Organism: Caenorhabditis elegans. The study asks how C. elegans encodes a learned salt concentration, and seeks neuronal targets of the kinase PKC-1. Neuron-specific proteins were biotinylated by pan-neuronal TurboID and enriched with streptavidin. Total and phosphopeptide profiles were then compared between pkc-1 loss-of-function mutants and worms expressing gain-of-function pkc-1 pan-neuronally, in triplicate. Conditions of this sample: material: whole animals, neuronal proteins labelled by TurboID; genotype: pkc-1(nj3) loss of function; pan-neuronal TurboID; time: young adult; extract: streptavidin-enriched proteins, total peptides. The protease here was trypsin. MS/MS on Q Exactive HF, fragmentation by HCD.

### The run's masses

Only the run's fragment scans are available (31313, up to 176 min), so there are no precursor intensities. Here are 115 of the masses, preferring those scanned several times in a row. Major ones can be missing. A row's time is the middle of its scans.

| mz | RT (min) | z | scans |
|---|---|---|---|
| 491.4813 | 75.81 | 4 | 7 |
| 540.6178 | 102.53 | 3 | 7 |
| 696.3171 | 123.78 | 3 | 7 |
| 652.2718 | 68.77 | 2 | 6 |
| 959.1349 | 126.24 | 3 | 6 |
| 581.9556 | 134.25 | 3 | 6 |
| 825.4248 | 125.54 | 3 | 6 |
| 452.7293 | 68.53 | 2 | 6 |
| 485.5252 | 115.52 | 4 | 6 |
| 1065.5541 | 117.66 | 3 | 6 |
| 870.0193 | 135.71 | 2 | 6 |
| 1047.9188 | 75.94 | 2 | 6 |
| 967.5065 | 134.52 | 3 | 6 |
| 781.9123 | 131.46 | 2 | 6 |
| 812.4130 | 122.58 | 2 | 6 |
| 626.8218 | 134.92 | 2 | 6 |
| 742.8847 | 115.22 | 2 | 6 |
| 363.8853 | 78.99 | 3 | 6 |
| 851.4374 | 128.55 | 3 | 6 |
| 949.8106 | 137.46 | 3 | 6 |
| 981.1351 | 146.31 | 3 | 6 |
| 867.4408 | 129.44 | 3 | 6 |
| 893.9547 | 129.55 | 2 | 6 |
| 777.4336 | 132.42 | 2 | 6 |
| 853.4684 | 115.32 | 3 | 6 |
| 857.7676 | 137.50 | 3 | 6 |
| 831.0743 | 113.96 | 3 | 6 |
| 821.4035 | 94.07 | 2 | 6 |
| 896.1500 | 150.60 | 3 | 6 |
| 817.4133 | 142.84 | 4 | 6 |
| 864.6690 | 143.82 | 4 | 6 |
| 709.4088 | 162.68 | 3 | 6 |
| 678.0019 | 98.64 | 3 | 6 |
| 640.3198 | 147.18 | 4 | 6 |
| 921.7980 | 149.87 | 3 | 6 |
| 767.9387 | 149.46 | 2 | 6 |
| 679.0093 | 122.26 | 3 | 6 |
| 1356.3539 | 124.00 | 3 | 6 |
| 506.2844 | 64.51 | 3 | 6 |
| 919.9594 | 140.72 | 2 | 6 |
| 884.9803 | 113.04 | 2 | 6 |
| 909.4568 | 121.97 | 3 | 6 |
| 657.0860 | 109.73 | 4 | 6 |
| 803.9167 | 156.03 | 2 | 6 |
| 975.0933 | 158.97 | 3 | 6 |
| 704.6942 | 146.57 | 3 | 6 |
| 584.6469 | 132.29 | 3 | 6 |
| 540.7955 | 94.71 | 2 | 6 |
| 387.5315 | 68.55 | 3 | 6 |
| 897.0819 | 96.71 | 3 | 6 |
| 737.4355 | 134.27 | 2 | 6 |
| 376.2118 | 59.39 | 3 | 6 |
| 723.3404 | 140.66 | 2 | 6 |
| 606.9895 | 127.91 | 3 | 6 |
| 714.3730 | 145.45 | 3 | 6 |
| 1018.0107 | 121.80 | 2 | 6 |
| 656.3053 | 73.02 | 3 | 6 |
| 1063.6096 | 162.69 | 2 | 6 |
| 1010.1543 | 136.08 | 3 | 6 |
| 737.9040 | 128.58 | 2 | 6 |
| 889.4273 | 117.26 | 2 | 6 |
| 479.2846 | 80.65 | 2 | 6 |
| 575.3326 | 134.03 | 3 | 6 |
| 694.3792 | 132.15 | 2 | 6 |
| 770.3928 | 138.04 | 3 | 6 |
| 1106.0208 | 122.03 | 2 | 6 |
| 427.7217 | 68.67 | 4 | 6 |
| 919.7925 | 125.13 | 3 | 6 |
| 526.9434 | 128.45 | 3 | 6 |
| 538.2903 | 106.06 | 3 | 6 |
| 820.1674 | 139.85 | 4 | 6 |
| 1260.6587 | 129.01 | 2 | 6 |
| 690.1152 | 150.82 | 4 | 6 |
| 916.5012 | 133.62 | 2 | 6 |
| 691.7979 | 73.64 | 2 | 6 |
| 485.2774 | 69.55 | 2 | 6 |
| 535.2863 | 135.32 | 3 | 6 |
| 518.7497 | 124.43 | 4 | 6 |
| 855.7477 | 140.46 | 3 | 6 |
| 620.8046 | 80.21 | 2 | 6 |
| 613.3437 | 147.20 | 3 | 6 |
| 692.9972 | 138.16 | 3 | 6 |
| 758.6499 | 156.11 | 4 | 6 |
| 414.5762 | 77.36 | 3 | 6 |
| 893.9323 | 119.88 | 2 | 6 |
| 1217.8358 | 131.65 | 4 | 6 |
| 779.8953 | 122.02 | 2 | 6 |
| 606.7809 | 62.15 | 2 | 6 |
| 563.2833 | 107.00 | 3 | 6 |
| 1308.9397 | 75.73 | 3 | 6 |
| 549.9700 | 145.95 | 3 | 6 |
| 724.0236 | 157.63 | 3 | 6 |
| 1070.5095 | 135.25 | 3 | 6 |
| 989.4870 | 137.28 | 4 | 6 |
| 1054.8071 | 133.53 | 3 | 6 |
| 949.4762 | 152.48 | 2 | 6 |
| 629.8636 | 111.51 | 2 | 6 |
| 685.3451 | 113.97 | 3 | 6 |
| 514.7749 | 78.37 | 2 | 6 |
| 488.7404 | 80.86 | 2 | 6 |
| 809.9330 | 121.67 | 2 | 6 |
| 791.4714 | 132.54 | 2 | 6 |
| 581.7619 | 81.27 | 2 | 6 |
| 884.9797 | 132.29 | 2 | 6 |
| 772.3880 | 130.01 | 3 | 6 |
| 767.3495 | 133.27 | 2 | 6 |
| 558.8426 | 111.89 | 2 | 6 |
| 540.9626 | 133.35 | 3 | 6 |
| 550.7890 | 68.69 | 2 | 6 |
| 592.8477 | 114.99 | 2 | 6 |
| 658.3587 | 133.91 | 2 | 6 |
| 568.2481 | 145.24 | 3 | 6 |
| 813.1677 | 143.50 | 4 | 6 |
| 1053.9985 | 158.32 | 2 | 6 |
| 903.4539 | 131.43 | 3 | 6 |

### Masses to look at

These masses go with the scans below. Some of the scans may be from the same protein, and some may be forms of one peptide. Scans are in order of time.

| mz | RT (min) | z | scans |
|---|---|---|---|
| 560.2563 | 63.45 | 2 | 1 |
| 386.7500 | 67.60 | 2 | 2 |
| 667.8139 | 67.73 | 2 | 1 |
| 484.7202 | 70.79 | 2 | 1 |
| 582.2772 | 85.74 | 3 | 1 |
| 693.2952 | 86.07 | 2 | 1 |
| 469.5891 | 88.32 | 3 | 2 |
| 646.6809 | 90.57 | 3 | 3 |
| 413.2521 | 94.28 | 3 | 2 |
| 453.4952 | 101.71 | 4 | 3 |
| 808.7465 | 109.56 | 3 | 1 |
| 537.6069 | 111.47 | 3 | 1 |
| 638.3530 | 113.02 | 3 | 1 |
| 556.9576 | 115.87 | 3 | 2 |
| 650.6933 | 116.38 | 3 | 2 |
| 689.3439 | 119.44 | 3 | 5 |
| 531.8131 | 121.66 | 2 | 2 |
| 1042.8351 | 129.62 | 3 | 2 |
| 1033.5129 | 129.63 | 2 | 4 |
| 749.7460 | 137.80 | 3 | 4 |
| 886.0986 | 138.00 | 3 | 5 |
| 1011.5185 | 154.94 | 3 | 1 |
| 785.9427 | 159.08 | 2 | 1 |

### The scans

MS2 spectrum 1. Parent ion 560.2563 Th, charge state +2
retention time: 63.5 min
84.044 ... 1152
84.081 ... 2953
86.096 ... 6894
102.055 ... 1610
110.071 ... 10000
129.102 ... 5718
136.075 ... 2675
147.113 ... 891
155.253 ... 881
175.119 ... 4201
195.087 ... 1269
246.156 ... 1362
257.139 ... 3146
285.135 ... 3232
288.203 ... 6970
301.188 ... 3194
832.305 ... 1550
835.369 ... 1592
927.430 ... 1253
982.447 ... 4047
Ions assigned: 175.119 -> y1 | 288.203 -> y2 | 835.369 -> y7 | 982.447 -> y8 | 285.135 -> b2 | 832.305 -> b7 | 257.139 -> a2 | 84.044 -> Imm-E-H2O | 86.096 -> Imm-L/I | 102.055 -> Imm-E | 110.071 -> Imm-H
First choice: HFESESDLR [99%]
From: MATH (Meprin-associated Traf homology) domain containing (C49A9.6, O44150)

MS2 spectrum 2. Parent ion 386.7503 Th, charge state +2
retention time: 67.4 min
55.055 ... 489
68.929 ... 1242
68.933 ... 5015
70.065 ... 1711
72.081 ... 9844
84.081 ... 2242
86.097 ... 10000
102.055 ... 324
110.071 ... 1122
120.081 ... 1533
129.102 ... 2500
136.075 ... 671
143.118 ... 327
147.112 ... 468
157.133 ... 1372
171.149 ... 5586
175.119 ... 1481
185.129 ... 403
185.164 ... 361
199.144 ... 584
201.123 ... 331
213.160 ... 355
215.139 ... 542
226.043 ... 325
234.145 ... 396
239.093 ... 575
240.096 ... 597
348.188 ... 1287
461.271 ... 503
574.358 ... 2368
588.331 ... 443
Ions assigned: 147.112 -> y1 | 234.145 -> y2 | 348.188 -> y3 | 461.271 -> y4 | 574.358 -> y5 | 199.144 -> b2 | 129.102 -> y1-H2O | 171.149 -> a2 | 185.164 -> VI-CO internal | 213.160 -> VI internal | 72.081 -> Imm-V | 84.081 -> Imm-K-NH3 | 86.097 -> Imm-L/I
First choice: VVILNSK [99%]
From: Enoyl-CoA hydratase, mitochondrial (ech-5, O45106)

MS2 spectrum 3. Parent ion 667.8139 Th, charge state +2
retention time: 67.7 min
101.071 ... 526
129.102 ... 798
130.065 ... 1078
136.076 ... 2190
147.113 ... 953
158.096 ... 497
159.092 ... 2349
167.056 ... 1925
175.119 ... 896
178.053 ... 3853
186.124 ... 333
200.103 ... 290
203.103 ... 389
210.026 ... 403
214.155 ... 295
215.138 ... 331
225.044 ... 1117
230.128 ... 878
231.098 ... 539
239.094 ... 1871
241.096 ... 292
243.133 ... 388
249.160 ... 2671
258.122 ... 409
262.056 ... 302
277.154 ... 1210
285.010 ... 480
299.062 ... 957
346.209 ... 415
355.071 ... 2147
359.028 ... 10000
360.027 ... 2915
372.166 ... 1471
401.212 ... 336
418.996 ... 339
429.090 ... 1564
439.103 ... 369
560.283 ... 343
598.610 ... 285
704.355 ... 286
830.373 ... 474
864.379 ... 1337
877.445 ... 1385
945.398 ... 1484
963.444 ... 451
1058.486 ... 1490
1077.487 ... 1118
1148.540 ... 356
Ions assigned: 147.113 -> y1 | 346.209 -> y3 | 704.355 -> y6 | 864.379 -> y7 | 963.444 -> y8 | 1077.487 -> y9 | 1148.540 -> y10 | 258.122 -> b2 | 372.166 -> b3 | 129.102 -> y1-H2O | 230.128 -> a2 | 101.071 -> Imm-Q | 159.092 -> Imm-W
First choice: WANVC[+57.0215]TEQAQK [99%]
From: Dynein light intermediate chain (dli-1, G5ED34)

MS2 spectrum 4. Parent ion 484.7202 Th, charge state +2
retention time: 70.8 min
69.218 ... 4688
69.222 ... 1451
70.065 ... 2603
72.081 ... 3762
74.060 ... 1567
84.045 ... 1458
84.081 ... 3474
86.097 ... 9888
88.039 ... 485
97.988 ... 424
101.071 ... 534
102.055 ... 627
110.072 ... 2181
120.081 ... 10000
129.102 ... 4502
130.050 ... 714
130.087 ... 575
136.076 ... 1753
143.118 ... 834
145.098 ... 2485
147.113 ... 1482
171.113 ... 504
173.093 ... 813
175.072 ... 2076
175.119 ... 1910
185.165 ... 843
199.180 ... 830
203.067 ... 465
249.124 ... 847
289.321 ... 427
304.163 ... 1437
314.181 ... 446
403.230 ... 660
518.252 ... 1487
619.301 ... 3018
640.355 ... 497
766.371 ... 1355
Ions assigned: 175.119 -> y1 | 304.163 -> y2 | 403.230 -> y3 | 518.252 -> y4 | 619.301 -> y5 | 766.371 -> y6 | 203.067 -> b2 | 88.039 -> a1 | 175.072 -> a2 | 72.081 -> Imm-V | 74.060 -> Imm-T | 84.045 -> Imm-E-H2O | 102.055 -> Imm-E | 120.081 -> Imm-F
First choice: DSFTDVER [99%]
From: Enoyl-CoA hydratase, mitochondrial (ech-5, O45106)

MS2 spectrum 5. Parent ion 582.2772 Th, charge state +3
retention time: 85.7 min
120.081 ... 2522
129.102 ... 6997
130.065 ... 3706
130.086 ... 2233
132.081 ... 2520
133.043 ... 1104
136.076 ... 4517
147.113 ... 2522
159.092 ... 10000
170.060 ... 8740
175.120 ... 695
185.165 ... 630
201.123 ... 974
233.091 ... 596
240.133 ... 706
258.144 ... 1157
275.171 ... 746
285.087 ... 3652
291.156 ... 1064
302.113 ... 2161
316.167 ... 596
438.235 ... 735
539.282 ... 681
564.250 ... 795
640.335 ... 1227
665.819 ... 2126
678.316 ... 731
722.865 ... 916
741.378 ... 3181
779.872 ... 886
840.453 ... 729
Ions assigned: 147.113 -> y1 | 275.171 -> y2 | 438.235 -> y3 | 539.282 -> y4 | 640.335 -> y5 | 741.378 -> y6 | 840.453 -> y7 | 665.819 -> y11(2+) | 779.872 -> y13(2+) | 302.113 -> b2 | 129.102 -> y1-H2O | 130.086 -> y1-NH3 | 258.144 -> y2-NH3 | 201.123 -> VT internal | 133.043 -> Imm-C(cam) | 136.076 -> Imm-Y | 159.092 -> Imm-W
First choice: WDIC[+57.0215]SDKVTTTYQK [99%]
From: Serine carboxypeptidase ctsa-1.1 (ctsa-1.1, P52717)

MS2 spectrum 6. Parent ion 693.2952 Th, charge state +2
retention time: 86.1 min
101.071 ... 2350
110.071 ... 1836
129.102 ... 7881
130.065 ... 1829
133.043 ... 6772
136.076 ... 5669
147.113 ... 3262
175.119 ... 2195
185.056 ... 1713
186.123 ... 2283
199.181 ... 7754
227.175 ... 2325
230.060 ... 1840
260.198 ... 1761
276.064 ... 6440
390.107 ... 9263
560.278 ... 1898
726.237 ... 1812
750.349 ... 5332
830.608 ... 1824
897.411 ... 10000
Ions assigned: 147.113 -> y1 | 260.198 -> y2 | 750.349 -> y7 | 897.411 -> y8 | 276.064 -> b2 | 390.107 -> b3 | 129.102 -> y1-H2O | 133.043 -> a1
First choice: C[+57.0215]DNVFC[+57.0215]SGADLK [99%]
From: Enoyl-CoA hydratase, mitochondrial (ech-5, O45106)

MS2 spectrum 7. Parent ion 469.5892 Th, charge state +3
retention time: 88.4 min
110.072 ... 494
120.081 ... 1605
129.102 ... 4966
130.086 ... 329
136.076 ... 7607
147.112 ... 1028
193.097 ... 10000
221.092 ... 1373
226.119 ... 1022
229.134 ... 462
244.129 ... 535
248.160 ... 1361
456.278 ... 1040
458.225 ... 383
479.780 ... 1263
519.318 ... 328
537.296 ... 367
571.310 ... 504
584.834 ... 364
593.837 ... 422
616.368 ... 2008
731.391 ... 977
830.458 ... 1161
Ions assigned: 147.112 -> y1 | 248.160 -> y2 | 519.318 -> y5 | 616.368 -> y6 | 731.391 -> y7 | 830.458 -> y8 | 479.780 -> y9(2+) | 537.296 -> y10(2+) | 593.837 -> y11(2+) | 221.092 -> b2 | 129.102 -> y1-H2O | 130.086 -> y1-NH3 | 584.834 -> y11-H2O(2+) | 193.097 -> a2 | 244.129 -> DK internal | 456.278 -> LDKV internal | 458.225 -> DKVD internal | 136.076 -> Imm-Y
First choice: GYLDKVDPSAITK [99%]
From: ATP synthase subunit alpha, mitochondrial (atp-1, Q9XXK1)

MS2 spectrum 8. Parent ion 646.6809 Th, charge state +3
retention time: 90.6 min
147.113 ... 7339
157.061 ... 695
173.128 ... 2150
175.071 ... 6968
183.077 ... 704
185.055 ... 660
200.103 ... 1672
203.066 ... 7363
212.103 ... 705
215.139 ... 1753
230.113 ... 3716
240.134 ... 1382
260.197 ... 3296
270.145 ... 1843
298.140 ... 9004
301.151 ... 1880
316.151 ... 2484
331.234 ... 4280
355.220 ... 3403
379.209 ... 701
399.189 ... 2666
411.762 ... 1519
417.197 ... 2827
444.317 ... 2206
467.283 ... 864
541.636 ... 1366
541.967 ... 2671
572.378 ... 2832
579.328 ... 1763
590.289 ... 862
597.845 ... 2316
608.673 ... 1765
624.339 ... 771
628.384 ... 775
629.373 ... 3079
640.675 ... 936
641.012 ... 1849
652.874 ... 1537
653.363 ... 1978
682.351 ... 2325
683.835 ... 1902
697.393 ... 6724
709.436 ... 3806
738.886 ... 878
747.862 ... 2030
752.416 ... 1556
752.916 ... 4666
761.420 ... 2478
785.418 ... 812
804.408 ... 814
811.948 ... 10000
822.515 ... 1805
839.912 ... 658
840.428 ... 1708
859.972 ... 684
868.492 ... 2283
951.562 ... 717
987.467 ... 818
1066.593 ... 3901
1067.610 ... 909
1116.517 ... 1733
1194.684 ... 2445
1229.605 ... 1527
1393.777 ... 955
Ions assigned: 147.113 -> y1 | 260.197 -> y2 | 331.234 -> y3 | 444.317 -> y4 | 572.378 -> y5 | 709.436 -> y6 | 355.220 -> y6(2+) | 822.515 -> y7 | 411.762 -> y7(2+) | 951.562 -> y8 | 1066.593 -> y9 | 1194.684 -> y10 | 597.845 -> y10(2+) | 1393.777 -> y12 | 697.393 -> y12(2+) | 761.420 -> y13(2+) | 811.948 -> y14(2+) | 541.636 -> y14(3+) | 868.492 -> y15(2+) | 579.328 -> y15(3+) | 203.066 -> b2 | 316.151 -> b3 | 417.197 -> b4 | 987.467 -> b9 | 1116.517 -> b10 | 1229.605 -> b11 | 683.835 -> b12(2+) | 747.862 -> b13(2+) | 804.408 -> b14(2+) | 467.283 -> y8-H2O(2+) | 652.874 -> y11-H2O(2+) | 653.363 -> y11-NH3(2+) | 752.416 -> y13-H2O(2+) | 752.916 -> y13-NH3(2+) | 859.972 -> y15-NH3(2+) | 185.055 -> b2-H2O | 298.140 -> b3-H2O | 399.189 -> b4-H2O | 175.071 -> a2 | 640.675 -> precursor-H2O(3+) | 641.012 -> precursor-NH3(3+) | 200.103 -> QA internal | 212.103 -> TQ-H2O internal | 215.139 -> LT internal | 230.113 -> TQ internal | 301.151 -> TQA internal | 379.209 -> LHQ internal | 541.967 -> y14(3+) iso1
First choice: DSLTQAQKDELHQIALK [99%]
From: Fructose-bisphosphate aldolase 2 (aldo-2, P46563)

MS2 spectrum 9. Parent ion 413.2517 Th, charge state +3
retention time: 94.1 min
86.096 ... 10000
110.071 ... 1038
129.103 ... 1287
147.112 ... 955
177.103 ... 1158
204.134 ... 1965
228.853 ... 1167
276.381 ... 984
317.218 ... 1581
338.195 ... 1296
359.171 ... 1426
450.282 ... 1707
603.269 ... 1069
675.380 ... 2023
Ions assigned: 147.112 -> y1 | 204.134 -> y2 | 317.218 -> y3 | 675.380 -> y6 | 338.195 -> y6(2+) | 450.282 -> b4 | 129.103 -> y1-H2O | 359.171 -> PFN internal | 86.096 -> Imm-L/I | 110.071 -> Imm-H
First choice: KAIHIPFNLGK [99%]
From: Serine carboxypeptidase ctsa-1.1 (ctsa-1.1, P52717)

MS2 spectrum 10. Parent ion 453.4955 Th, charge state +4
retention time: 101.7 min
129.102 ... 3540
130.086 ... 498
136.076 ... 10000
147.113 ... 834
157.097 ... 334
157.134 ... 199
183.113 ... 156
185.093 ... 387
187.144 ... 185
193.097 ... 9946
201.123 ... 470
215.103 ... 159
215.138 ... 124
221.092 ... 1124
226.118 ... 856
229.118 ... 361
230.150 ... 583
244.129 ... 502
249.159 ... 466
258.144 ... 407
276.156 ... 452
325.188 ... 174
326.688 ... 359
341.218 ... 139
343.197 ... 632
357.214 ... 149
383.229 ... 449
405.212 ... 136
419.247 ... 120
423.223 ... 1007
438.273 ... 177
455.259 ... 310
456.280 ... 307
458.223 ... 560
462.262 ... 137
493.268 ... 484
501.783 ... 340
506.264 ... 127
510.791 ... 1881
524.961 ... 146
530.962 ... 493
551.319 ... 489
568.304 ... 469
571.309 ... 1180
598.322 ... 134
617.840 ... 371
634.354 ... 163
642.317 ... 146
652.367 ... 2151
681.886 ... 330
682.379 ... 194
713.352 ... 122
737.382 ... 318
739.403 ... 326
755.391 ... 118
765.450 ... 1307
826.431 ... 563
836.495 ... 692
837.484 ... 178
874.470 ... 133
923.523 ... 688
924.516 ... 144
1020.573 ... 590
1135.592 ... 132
Against scan 7, the neutral mass is about 404.21 Da heavier. The peaks in common include that scan's b2 and y1. Shifted by that mass, divided by the ion's charge: scan 7's y2 to 652.367 (y5 here), y5 to 923.523 (y8 here), y6 to 1020.573 (y9 here), y7 to 1135.592 (y10 here), y9(2+) to 681.886 (y12(2+) here).
Ions assigned: 147.113 -> y1 | 276.156 -> y2 | 423.223 -> y3 | 551.319 -> y4 | 652.367 -> y5 | 326.688 -> y5(2+) | 765.450 -> y6 | 383.229 -> y6(2+) | 836.495 -> y7 | 923.523 -> y8 | 462.262 -> y8(2+) | 1020.573 -> y9 | 510.791 -> y9(2+) | 1135.592 -> y10 | 568.304 -> y10(2+) | 617.840 -> y11(2+) | 681.886 -> y12(2+) | 739.403 -> y13(2+) | 493.268 -> y13(3+) | 530.962 -> y14(3+) | 221.092 -> b2 | 129.102 -> y1-H2O | 130.086 -> y1-NH3 | 258.144 -> y2-H2O | 405.212 -> y3-H2O | 634.354 -> y5-H2O | 501.783 -> y9-H2O(2+) | 193.097 -> a2 | 157.097 -> PS-CO internal | 185.093 -> PS internal | 187.144 -> IT-CO internal | 201.123 -> LD-CO internal | 215.103 -> VD internal | 215.138 -> IT internal | 229.118 -> LD internal | 230.150 -> TK internal | 244.129 -> DK internal | 343.197 -> DKV internal | 357.214 -> LDK internal | 456.280 -> LDKV internal | 458.223 -> DKVD internal | 506.264 -> TKFE internal | 136.076 -> Imm-Y
First choice: GYLDKVDPSAITKFEK [99%]
From: ATP synthase subunit alpha, mitochondrial (atp-1, Q9XXK1)

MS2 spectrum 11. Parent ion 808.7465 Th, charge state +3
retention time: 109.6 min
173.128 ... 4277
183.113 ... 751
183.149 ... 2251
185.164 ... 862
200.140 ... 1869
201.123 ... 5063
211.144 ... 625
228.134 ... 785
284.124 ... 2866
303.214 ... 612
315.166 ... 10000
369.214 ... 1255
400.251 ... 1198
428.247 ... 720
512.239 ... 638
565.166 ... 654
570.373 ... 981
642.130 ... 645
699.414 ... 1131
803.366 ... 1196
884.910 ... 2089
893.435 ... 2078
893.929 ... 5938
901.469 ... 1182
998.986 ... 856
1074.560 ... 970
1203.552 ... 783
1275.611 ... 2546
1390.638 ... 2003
Ions assigned: 303.214 -> y2 | 570.373 -> y5 | 699.414 -> y6 | 901.469 -> y8 | 1275.611 -> y12 | 1390.638 -> y13 | 893.929 -> y17(2+) | 998.986 -> y19(2+) | 201.123 -> b2 | 315.166 -> b3 | 428.247 -> b4 | 884.910 -> y17-H2O(2+) | 183.113 -> b2-H2O | 173.128 -> a2 | 183.149 -> IP-CO internal | 200.140 -> LN-CO internal | 211.144 -> IP internal | 228.134 -> LN internal | 284.124 -> PDA internal | 512.239 -> PDALN[+0.9840] internal
First choice: SLNIPIPDALN[+0.9840]GTTDSDEPAVKR [90%]
From: Proteasome activator complex subunit 3 (psme-3, Q95PZ7)

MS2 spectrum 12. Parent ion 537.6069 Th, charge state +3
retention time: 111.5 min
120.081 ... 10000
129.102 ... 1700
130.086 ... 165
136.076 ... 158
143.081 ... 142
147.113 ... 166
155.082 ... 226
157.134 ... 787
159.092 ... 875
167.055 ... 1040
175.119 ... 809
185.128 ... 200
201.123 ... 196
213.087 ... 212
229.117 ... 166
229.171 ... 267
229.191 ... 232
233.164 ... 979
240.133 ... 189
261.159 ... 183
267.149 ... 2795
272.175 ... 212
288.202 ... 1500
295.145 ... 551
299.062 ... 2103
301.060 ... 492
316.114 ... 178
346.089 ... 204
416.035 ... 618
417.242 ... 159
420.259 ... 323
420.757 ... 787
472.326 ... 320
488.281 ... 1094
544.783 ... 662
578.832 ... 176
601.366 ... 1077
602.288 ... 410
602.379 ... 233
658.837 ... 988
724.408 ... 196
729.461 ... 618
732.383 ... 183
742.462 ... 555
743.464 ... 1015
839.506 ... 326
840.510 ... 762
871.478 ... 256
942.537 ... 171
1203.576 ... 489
Ions assigned: 175.119 -> y1 | 288.202 -> y2 | 417.242 -> y3 | 488.281 -> y4 | 601.366 -> y5 | 729.461 -> y6 | 544.783 -> y9(2+) | 1203.576 -> y10 | 602.288 -> y10(2+) | 658.837 -> y11(2+) | 295.145 -> b2 | 267.149 -> a2 | 157.134 -> LA-CO internal | 185.128 -> LA internal | 201.123 -> LD-CO internal | 229.117 -> LD internal | 233.164 -> FL-CO internal | 261.159 -> FL internal | 346.089 -> DDD internal | 120.081 -> Imm-F
First choice: FFLDDDEKLAEIR [99%]
From: Tryptophan--tRNA ligase, cytoplasmic (wars-1, G5EDY2)

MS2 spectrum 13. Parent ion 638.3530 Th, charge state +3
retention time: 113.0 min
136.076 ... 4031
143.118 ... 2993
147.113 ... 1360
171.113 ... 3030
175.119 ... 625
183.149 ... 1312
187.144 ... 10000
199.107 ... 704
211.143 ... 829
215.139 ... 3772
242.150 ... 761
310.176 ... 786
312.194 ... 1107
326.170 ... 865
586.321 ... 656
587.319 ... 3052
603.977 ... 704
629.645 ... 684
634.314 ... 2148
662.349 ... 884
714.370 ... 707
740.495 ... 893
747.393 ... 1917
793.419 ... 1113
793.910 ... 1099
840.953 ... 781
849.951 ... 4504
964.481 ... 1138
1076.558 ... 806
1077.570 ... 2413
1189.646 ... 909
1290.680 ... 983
Ions assigned: 147.113 -> y1 | 634.314 -> y5 | 747.393 -> y6 | 1076.558 -> y9 | 1189.646 -> y10 | 1290.680 -> y11 | 714.370 -> y12(2+) | 793.419 -> y14(2+) | 849.951 -> y15(2+) | 215.139 -> b2 | 586.321 -> y10-H2O(2+) | 840.953 -> y15-H2O(2+) | 187.144 -> a2 | 143.118 -> LG-CO internal | 171.113 -> LG internal
First choice: TILGTHTLSEILSDREK [90%]
From: Stomatin-1 (sto-1, Q19200)

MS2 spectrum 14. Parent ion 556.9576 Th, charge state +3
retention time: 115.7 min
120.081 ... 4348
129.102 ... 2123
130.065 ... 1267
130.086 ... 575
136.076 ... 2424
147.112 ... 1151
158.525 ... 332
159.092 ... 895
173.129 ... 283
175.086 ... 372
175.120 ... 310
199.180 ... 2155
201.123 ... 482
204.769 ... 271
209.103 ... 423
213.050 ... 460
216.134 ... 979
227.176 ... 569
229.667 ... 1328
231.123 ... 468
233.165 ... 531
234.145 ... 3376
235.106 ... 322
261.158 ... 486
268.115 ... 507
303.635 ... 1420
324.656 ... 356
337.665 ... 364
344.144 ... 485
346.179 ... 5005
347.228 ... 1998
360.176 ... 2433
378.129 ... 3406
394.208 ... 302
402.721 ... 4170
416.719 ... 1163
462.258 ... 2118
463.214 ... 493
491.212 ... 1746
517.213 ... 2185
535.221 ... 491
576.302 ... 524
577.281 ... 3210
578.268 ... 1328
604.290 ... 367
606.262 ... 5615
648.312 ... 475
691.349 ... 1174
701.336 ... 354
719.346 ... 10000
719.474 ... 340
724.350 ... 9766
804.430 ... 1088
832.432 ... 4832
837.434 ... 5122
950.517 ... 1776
Ions assigned: 147.112 -> y1 | 234.145 -> y2 | 347.228 -> y3 | 462.258 -> y4 | 577.281 -> y5 | 724.350 -> y6 | 837.434 -> y7 | 950.517 -> y8 | 213.050 -> b2 | 535.221 -> b5 | 268.115 -> b5(2+) | 606.262 -> b6 | 303.635 -> b6(2+) | 719.346 -> b7 | 360.176 -> b7(2+) | 832.432 -> b8 | 416.719 -> b8(2+) | 129.102 -> y1-H2O | 130.086 -> y1-NH3 | 216.134 -> y2-H2O | 517.213 -> b5-H2O | 701.336 -> b7-H2O | 578.268 -> a6 | 691.349 -> a7 | 804.430 -> a8 | 173.129 -> LS-CO internal | 199.180 -> LI-CO internal | 201.123 -> LS internal | 209.103 -> HA internal | 227.176 -> LI internal | 233.165 -> IF-CO internal | 261.158 -> IF internal | 344.144 -> DDL internal | 378.129 -> FDD internal | 491.212 -> IFDD internal | 120.081 -> Imm-F
First choice: DN[-17.0265]GKHALIIFDDLSK [70%]
From: ATP synthase subunit alpha, mitochondrial (atp-1, Q9XXK1), if the peptide is right

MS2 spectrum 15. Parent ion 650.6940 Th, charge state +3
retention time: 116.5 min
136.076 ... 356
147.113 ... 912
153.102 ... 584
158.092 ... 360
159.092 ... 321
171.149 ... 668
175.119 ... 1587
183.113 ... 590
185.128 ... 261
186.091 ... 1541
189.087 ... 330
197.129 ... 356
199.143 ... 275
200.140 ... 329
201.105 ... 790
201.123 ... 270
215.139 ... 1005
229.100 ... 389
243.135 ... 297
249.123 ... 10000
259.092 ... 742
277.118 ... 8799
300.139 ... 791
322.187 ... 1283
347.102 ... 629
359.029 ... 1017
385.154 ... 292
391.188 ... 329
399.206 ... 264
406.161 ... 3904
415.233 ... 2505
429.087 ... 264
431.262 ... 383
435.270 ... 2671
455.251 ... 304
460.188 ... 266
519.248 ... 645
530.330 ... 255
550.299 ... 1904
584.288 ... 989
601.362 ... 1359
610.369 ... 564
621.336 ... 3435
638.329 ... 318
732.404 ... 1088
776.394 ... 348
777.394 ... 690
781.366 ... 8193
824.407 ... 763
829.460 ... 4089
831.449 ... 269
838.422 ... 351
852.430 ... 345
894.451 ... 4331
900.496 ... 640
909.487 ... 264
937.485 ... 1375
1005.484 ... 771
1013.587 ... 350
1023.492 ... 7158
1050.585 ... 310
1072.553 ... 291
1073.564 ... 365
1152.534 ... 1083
Ions assigned: 147.113 -> y1 | 431.262 -> y4 | 530.330 -> y5 | 601.362 -> y6 | 732.404 -> y7 | 829.460 -> y8 | 415.233 -> y8(2+) | 900.496 -> y9 | 1013.587 -> y10 | 199.143 -> b2 | 638.329 -> b6 | 824.407 -> b7 | 937.485 -> b8 | 1050.585 -> b9 | 171.149 -> a2 | 159.092 -> Imm-W
First choice: VVSQHSWLLAPMAVNAVK [99%]
From: T-complex protein 1 subunit delta (cct-4, P47208)

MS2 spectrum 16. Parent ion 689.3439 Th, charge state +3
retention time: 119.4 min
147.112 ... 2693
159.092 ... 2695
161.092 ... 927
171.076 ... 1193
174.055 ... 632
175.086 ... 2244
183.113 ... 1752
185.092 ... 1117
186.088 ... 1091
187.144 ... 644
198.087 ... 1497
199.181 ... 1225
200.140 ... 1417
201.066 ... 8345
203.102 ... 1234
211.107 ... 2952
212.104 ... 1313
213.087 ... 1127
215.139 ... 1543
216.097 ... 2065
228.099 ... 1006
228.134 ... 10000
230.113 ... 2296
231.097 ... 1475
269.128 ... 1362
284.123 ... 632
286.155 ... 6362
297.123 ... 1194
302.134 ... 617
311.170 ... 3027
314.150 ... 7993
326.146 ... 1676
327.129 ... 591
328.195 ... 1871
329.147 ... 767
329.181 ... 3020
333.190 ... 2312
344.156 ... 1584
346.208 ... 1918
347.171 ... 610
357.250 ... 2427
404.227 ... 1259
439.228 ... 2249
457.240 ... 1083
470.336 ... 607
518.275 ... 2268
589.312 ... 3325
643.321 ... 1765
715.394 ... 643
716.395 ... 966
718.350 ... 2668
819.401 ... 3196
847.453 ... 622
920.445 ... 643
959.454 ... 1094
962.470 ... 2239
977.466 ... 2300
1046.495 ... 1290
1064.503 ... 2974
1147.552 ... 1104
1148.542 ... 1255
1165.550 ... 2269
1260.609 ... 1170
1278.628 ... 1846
Ions assigned: no assignments
First choice: no peptide assigned

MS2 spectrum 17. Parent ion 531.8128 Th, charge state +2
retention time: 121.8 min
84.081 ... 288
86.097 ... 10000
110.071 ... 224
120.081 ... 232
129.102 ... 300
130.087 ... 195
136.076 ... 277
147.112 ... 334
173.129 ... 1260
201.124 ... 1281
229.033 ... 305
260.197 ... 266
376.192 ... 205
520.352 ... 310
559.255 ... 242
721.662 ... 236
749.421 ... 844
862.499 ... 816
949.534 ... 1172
Ions assigned: 147.112 -> y1 | 260.197 -> y2 | 520.352 -> y4 | 749.421 -> y6 | 862.499 -> y7 | 949.534 -> y8 | 201.124 -> b2 | 129.102 -> y1-H2O | 130.087 -> y1-NH3 | 173.129 -> a2 | 84.081 -> Imm-K-NH3 | 86.097 -> Imm-L/I | 120.081 -> Imm-F
First choice: ISINDFIIK [99%]
From: Dihydrolipoyllysine-residue acetyltransferase component of pyruvate dehydrogenase complex, mitochondrial (dlat-1, Q19749)

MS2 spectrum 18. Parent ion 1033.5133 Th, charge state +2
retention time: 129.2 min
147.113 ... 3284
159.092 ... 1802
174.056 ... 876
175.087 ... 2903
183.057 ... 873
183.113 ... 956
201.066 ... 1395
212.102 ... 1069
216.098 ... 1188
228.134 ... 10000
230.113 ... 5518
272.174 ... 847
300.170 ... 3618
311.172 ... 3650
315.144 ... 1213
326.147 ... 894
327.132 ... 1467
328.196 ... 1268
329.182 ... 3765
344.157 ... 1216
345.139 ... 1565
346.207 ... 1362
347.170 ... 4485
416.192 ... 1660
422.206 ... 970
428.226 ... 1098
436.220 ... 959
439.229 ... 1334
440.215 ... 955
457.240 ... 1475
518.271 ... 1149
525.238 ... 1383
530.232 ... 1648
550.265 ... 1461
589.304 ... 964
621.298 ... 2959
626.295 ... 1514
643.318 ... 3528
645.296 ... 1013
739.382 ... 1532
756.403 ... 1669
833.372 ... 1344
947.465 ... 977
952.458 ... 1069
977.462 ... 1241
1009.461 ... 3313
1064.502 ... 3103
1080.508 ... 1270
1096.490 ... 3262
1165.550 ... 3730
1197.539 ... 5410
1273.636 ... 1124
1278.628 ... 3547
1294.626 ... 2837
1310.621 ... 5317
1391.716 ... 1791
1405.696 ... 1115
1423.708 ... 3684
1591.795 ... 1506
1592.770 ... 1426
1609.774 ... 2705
Ions assigned: no assignments
First choice: unidentified

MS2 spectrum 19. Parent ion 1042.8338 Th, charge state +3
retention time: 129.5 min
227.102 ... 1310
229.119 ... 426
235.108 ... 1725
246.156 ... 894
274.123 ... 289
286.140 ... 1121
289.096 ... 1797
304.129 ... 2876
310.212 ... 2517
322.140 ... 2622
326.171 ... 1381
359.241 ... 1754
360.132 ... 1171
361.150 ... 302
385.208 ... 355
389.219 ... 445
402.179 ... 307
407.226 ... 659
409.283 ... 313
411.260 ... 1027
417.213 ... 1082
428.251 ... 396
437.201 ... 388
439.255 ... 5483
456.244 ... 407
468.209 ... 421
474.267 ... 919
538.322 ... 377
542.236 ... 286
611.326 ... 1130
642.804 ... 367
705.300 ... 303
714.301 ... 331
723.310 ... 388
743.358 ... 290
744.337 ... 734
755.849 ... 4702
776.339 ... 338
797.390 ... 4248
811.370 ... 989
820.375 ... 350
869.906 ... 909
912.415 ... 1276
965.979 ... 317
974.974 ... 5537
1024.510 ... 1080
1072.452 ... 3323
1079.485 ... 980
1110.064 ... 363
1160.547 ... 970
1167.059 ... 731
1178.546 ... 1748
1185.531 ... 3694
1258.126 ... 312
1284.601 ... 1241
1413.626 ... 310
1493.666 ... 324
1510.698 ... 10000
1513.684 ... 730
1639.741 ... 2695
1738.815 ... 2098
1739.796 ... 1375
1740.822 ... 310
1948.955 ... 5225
Ions assigned: 246.156 -> y2 | 359.241 -> y3 | 474.267 -> y4 | 611.326 -> y5 | 797.390 -> y7 | 912.415 -> y8 | 1072.452 -> y9 | 1185.531 -> y10 | 1284.601 -> y11 | 642.804 -> y11(2+) | 1413.626 -> y12 | 1510.698 -> y13 | 755.849 -> y13(2+) | 1639.741 -> y14 | 820.375 -> y14(2+) | 1738.815 -> y15 | 869.906 -> y15(2+) | 1948.955 -> y17 | 974.974 -> y17(2+) | 1024.510 -> y18(2+) | 235.108 -> b2 | 322.140 -> b3 | 723.310 -> b6 | 1079.485 -> b10 | 1178.546 -> b11 | 1493.666 -> y13-NH3 | 811.370 -> y14-H2O(2+) | 965.979 -> y17-H2O(2+) | 304.129 -> b3-H2O | 417.213 -> b4-H2O | 705.300 -> b6-H2O | 776.339 -> b7-H2O | 1160.547 -> b11-H2O | 227.102 -> EP internal | 229.119 -> VE internal | 274.123 -> IC[+57.0215] internal | 286.140 -> N[+0.9840]GL internal | 289.096 -> C[+57.0215]Q internal | 310.212 -> LVP internal | 326.171 -> VEP internal | 360.132 -> C[+57.0215]QA internal | 385.208 -> N[+0.9840]GLV internal | 402.179 -> IC[+57.0215]Q internal | 409.283 -> VPIV internal | 439.255 -> PIVE internal
First choice: YASIC[+57.0215]QAN[+0.9840]GLVPIVEPEVLC[+57.0215]DGEHDLAR [80%]
From: Fructose-bisphosphate aldolase 2 (aldo-2, P46563), if the peptide is right

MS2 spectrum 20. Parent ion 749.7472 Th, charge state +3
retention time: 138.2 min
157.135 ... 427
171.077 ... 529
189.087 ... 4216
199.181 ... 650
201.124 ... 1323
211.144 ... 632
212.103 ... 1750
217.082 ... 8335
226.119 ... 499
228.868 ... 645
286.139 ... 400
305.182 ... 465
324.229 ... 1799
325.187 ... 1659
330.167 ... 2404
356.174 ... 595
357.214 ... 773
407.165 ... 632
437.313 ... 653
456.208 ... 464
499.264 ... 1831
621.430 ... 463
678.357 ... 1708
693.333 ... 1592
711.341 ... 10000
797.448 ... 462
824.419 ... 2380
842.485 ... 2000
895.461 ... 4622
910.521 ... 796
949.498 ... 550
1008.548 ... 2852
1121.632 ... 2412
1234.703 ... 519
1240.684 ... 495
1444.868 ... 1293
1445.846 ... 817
Ions assigned: 305.182 -> y3 | 499.264 -> y5 | 711.341 -> y7 | 356.174 -> y7(2+) | 824.419 -> y8 | 895.461 -> y9 | 1008.548 -> y10 | 1121.632 -> y11 | 1234.703 -> y12 | 1444.868 -> y14 | 217.082 -> b2 | 330.167 -> b3 | 693.333 -> y7-H2O | 456.208 -> b5-H2O | 189.087 -> a2 | 201.124 -> LS internal | 211.144 -> PL internal | 286.139 -> GVE internal | 324.229 -> PLL internal | 357.214 -> LSGV internal | 407.165 -> PDGH internal | 437.313 -> PLLL internal | 621.430 -> PLLLIA internal
First choice: SELSGVETPLLLIAIPDGHTGK [99%]
From: glutamate--tRNA ligase (ears-1, Q23315)

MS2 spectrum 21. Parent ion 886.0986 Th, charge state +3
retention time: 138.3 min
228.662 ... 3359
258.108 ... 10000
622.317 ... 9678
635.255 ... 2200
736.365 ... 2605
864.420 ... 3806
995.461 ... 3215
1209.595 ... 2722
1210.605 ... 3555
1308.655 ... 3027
Ions assigned: 622.317 -> y5 | 736.365 -> y6 | 864.420 -> y7 | 995.461 -> y8 | 1209.595 -> y10 | 1308.655 -> y11 | 258.108 -> b3 | 1210.605 -> y10 iso1
First choice: AGELTEEDFDKIVTIMQNPSQYK [90%]
From: Small ribosomal subunit protein uS13 (rps-18, O18240)

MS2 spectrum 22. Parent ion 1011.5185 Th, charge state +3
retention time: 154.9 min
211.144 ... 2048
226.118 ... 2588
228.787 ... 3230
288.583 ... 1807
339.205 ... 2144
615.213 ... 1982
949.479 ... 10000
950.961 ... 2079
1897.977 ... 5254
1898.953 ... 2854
Ions assigned: 1897.977 -> y16 | 949.479 -> y16(2+) | 226.118 -> b3 | 339.205 -> b4 | 211.144 -> PI internal
First choice: GAPIFAFSSGTVPC[+57.0215]NENLAQLMDLVRPK [60%]
From: Proteasome activator complex subunit 3 (psme-3, Q95PZ7), if the peptide is right

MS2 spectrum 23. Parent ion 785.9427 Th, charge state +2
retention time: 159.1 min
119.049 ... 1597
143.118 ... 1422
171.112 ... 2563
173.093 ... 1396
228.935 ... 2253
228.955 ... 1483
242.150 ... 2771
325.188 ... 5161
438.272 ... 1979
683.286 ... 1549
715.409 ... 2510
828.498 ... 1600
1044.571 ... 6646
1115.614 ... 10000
Ions assigned: 715.409 -> y6 | 828.498 -> y7 | 1044.571 -> y9 | 1115.614 -> y10 | 171.112 -> b2 | 242.150 -> b3 | 325.188 -> b4-H2O | 438.272 -> b5-H2O | 143.118 -> a2 | 173.093 -> AT internal
First choice: GLATIASEIVELAQR [90%]
From: Dihydrolipoyllysine-residue acetyltransferase component of pyruvate dehydrogenase complex, mitochondrial (dlat-1, Q19749)

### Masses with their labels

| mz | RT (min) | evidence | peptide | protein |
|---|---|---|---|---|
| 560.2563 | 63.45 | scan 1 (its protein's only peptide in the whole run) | HFESESDLR | C49A9.6 (rests on one peptide) |
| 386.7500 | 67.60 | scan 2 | VVILNSK | ech-5 |
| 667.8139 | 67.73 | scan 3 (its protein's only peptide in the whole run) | WANVC[+57.0215]TEQAQK | dli-1 (rests on one peptide) |
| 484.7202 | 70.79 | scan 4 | DSFTDVER | ech-5 |
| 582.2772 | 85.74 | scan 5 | WDIC[+57.0215]SDKVTTTYQK | ctsa-1.1 |
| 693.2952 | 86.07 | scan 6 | C[+57.0215]DNVFC[+57.0215]SGADLK | ech-5 |
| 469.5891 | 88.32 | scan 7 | GYLDKVDPSAITK | atp-1 |
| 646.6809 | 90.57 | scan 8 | DSLTQAQKDELHQIALK | aldo-2 |
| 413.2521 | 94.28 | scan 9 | KAIHIPFNLGK | ctsa-1.1 |
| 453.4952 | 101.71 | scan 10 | GYLDKVDPSAITKFEK | atp-1 |
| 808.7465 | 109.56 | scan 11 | SLNIPIPDALN[+0.9840]GTTDSDEPAVKR | psme-3 |
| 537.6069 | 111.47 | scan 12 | FFLDDDEKLAEIR | wars-1 |
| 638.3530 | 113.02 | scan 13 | TILGTHTLSEILSDREK | sto-1 |
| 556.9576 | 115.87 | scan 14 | DN[-17.0265]GKHALIIFDDLSK (uncertain) | atp-1, if the peptide is right |
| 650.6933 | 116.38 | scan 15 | VVSQHSWLLAPMAVNAVK | cct-4 |
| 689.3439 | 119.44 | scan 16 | unlabelled | - |
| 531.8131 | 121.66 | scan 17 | ISINDFIIK | dlat-1 |
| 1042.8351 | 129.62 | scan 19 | YASIC[+57.0215]QAN[+0.9840]GLVPIVEPEVLC[+57.0215]DGEHDLAR (uncertain) | aldo-2, if the peptide is right |
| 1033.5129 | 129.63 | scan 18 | unlabelled | - |
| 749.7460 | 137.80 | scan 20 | SELSGVETPLLLIAIPDGHTGK | ears-1 |
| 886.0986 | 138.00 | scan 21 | AGELTEEDFDKIVTIMQNPSQYK | rps-18 |
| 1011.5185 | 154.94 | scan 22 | GAPIFAFSSGTVPC[+57.0215]NENLAQLMDLVRPK (uncertain) | psme-3, if the peptide is right |
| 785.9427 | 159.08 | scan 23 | GLATIASEIVELAQR | dlat-1 |

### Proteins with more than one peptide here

- Scans 2, 4 and 6: 3 peptides of Enoyl-CoA hydratase, mitochondrial (ech-5, O45106). These scans cover residues 79-97 and 116-123 of its 287 residues.
- Scans 5 and 9: 2 peptides of Serine carboxypeptidase ctsa-1.1 (ctsa-1.1, P52717). These scans cover residues 343-367 of its 469 residues.
- Scans 7 and 10: 2 peptides of ATP synthase subunit alpha, mitochondrial (atp-1, Q9XXK1). These scans cover residues 479-494 of its 538 residues. Scan 14 may belong here too.
- Scans 17 and 23: 2 peptides of Dihydrolipoyllysine-residue acetyltransferase component of pyruvate dehydrogenase complex, mitochondrial (dlat-1, Q19749). These scans cover residues 334-342 and 393-407 of its 507 residues.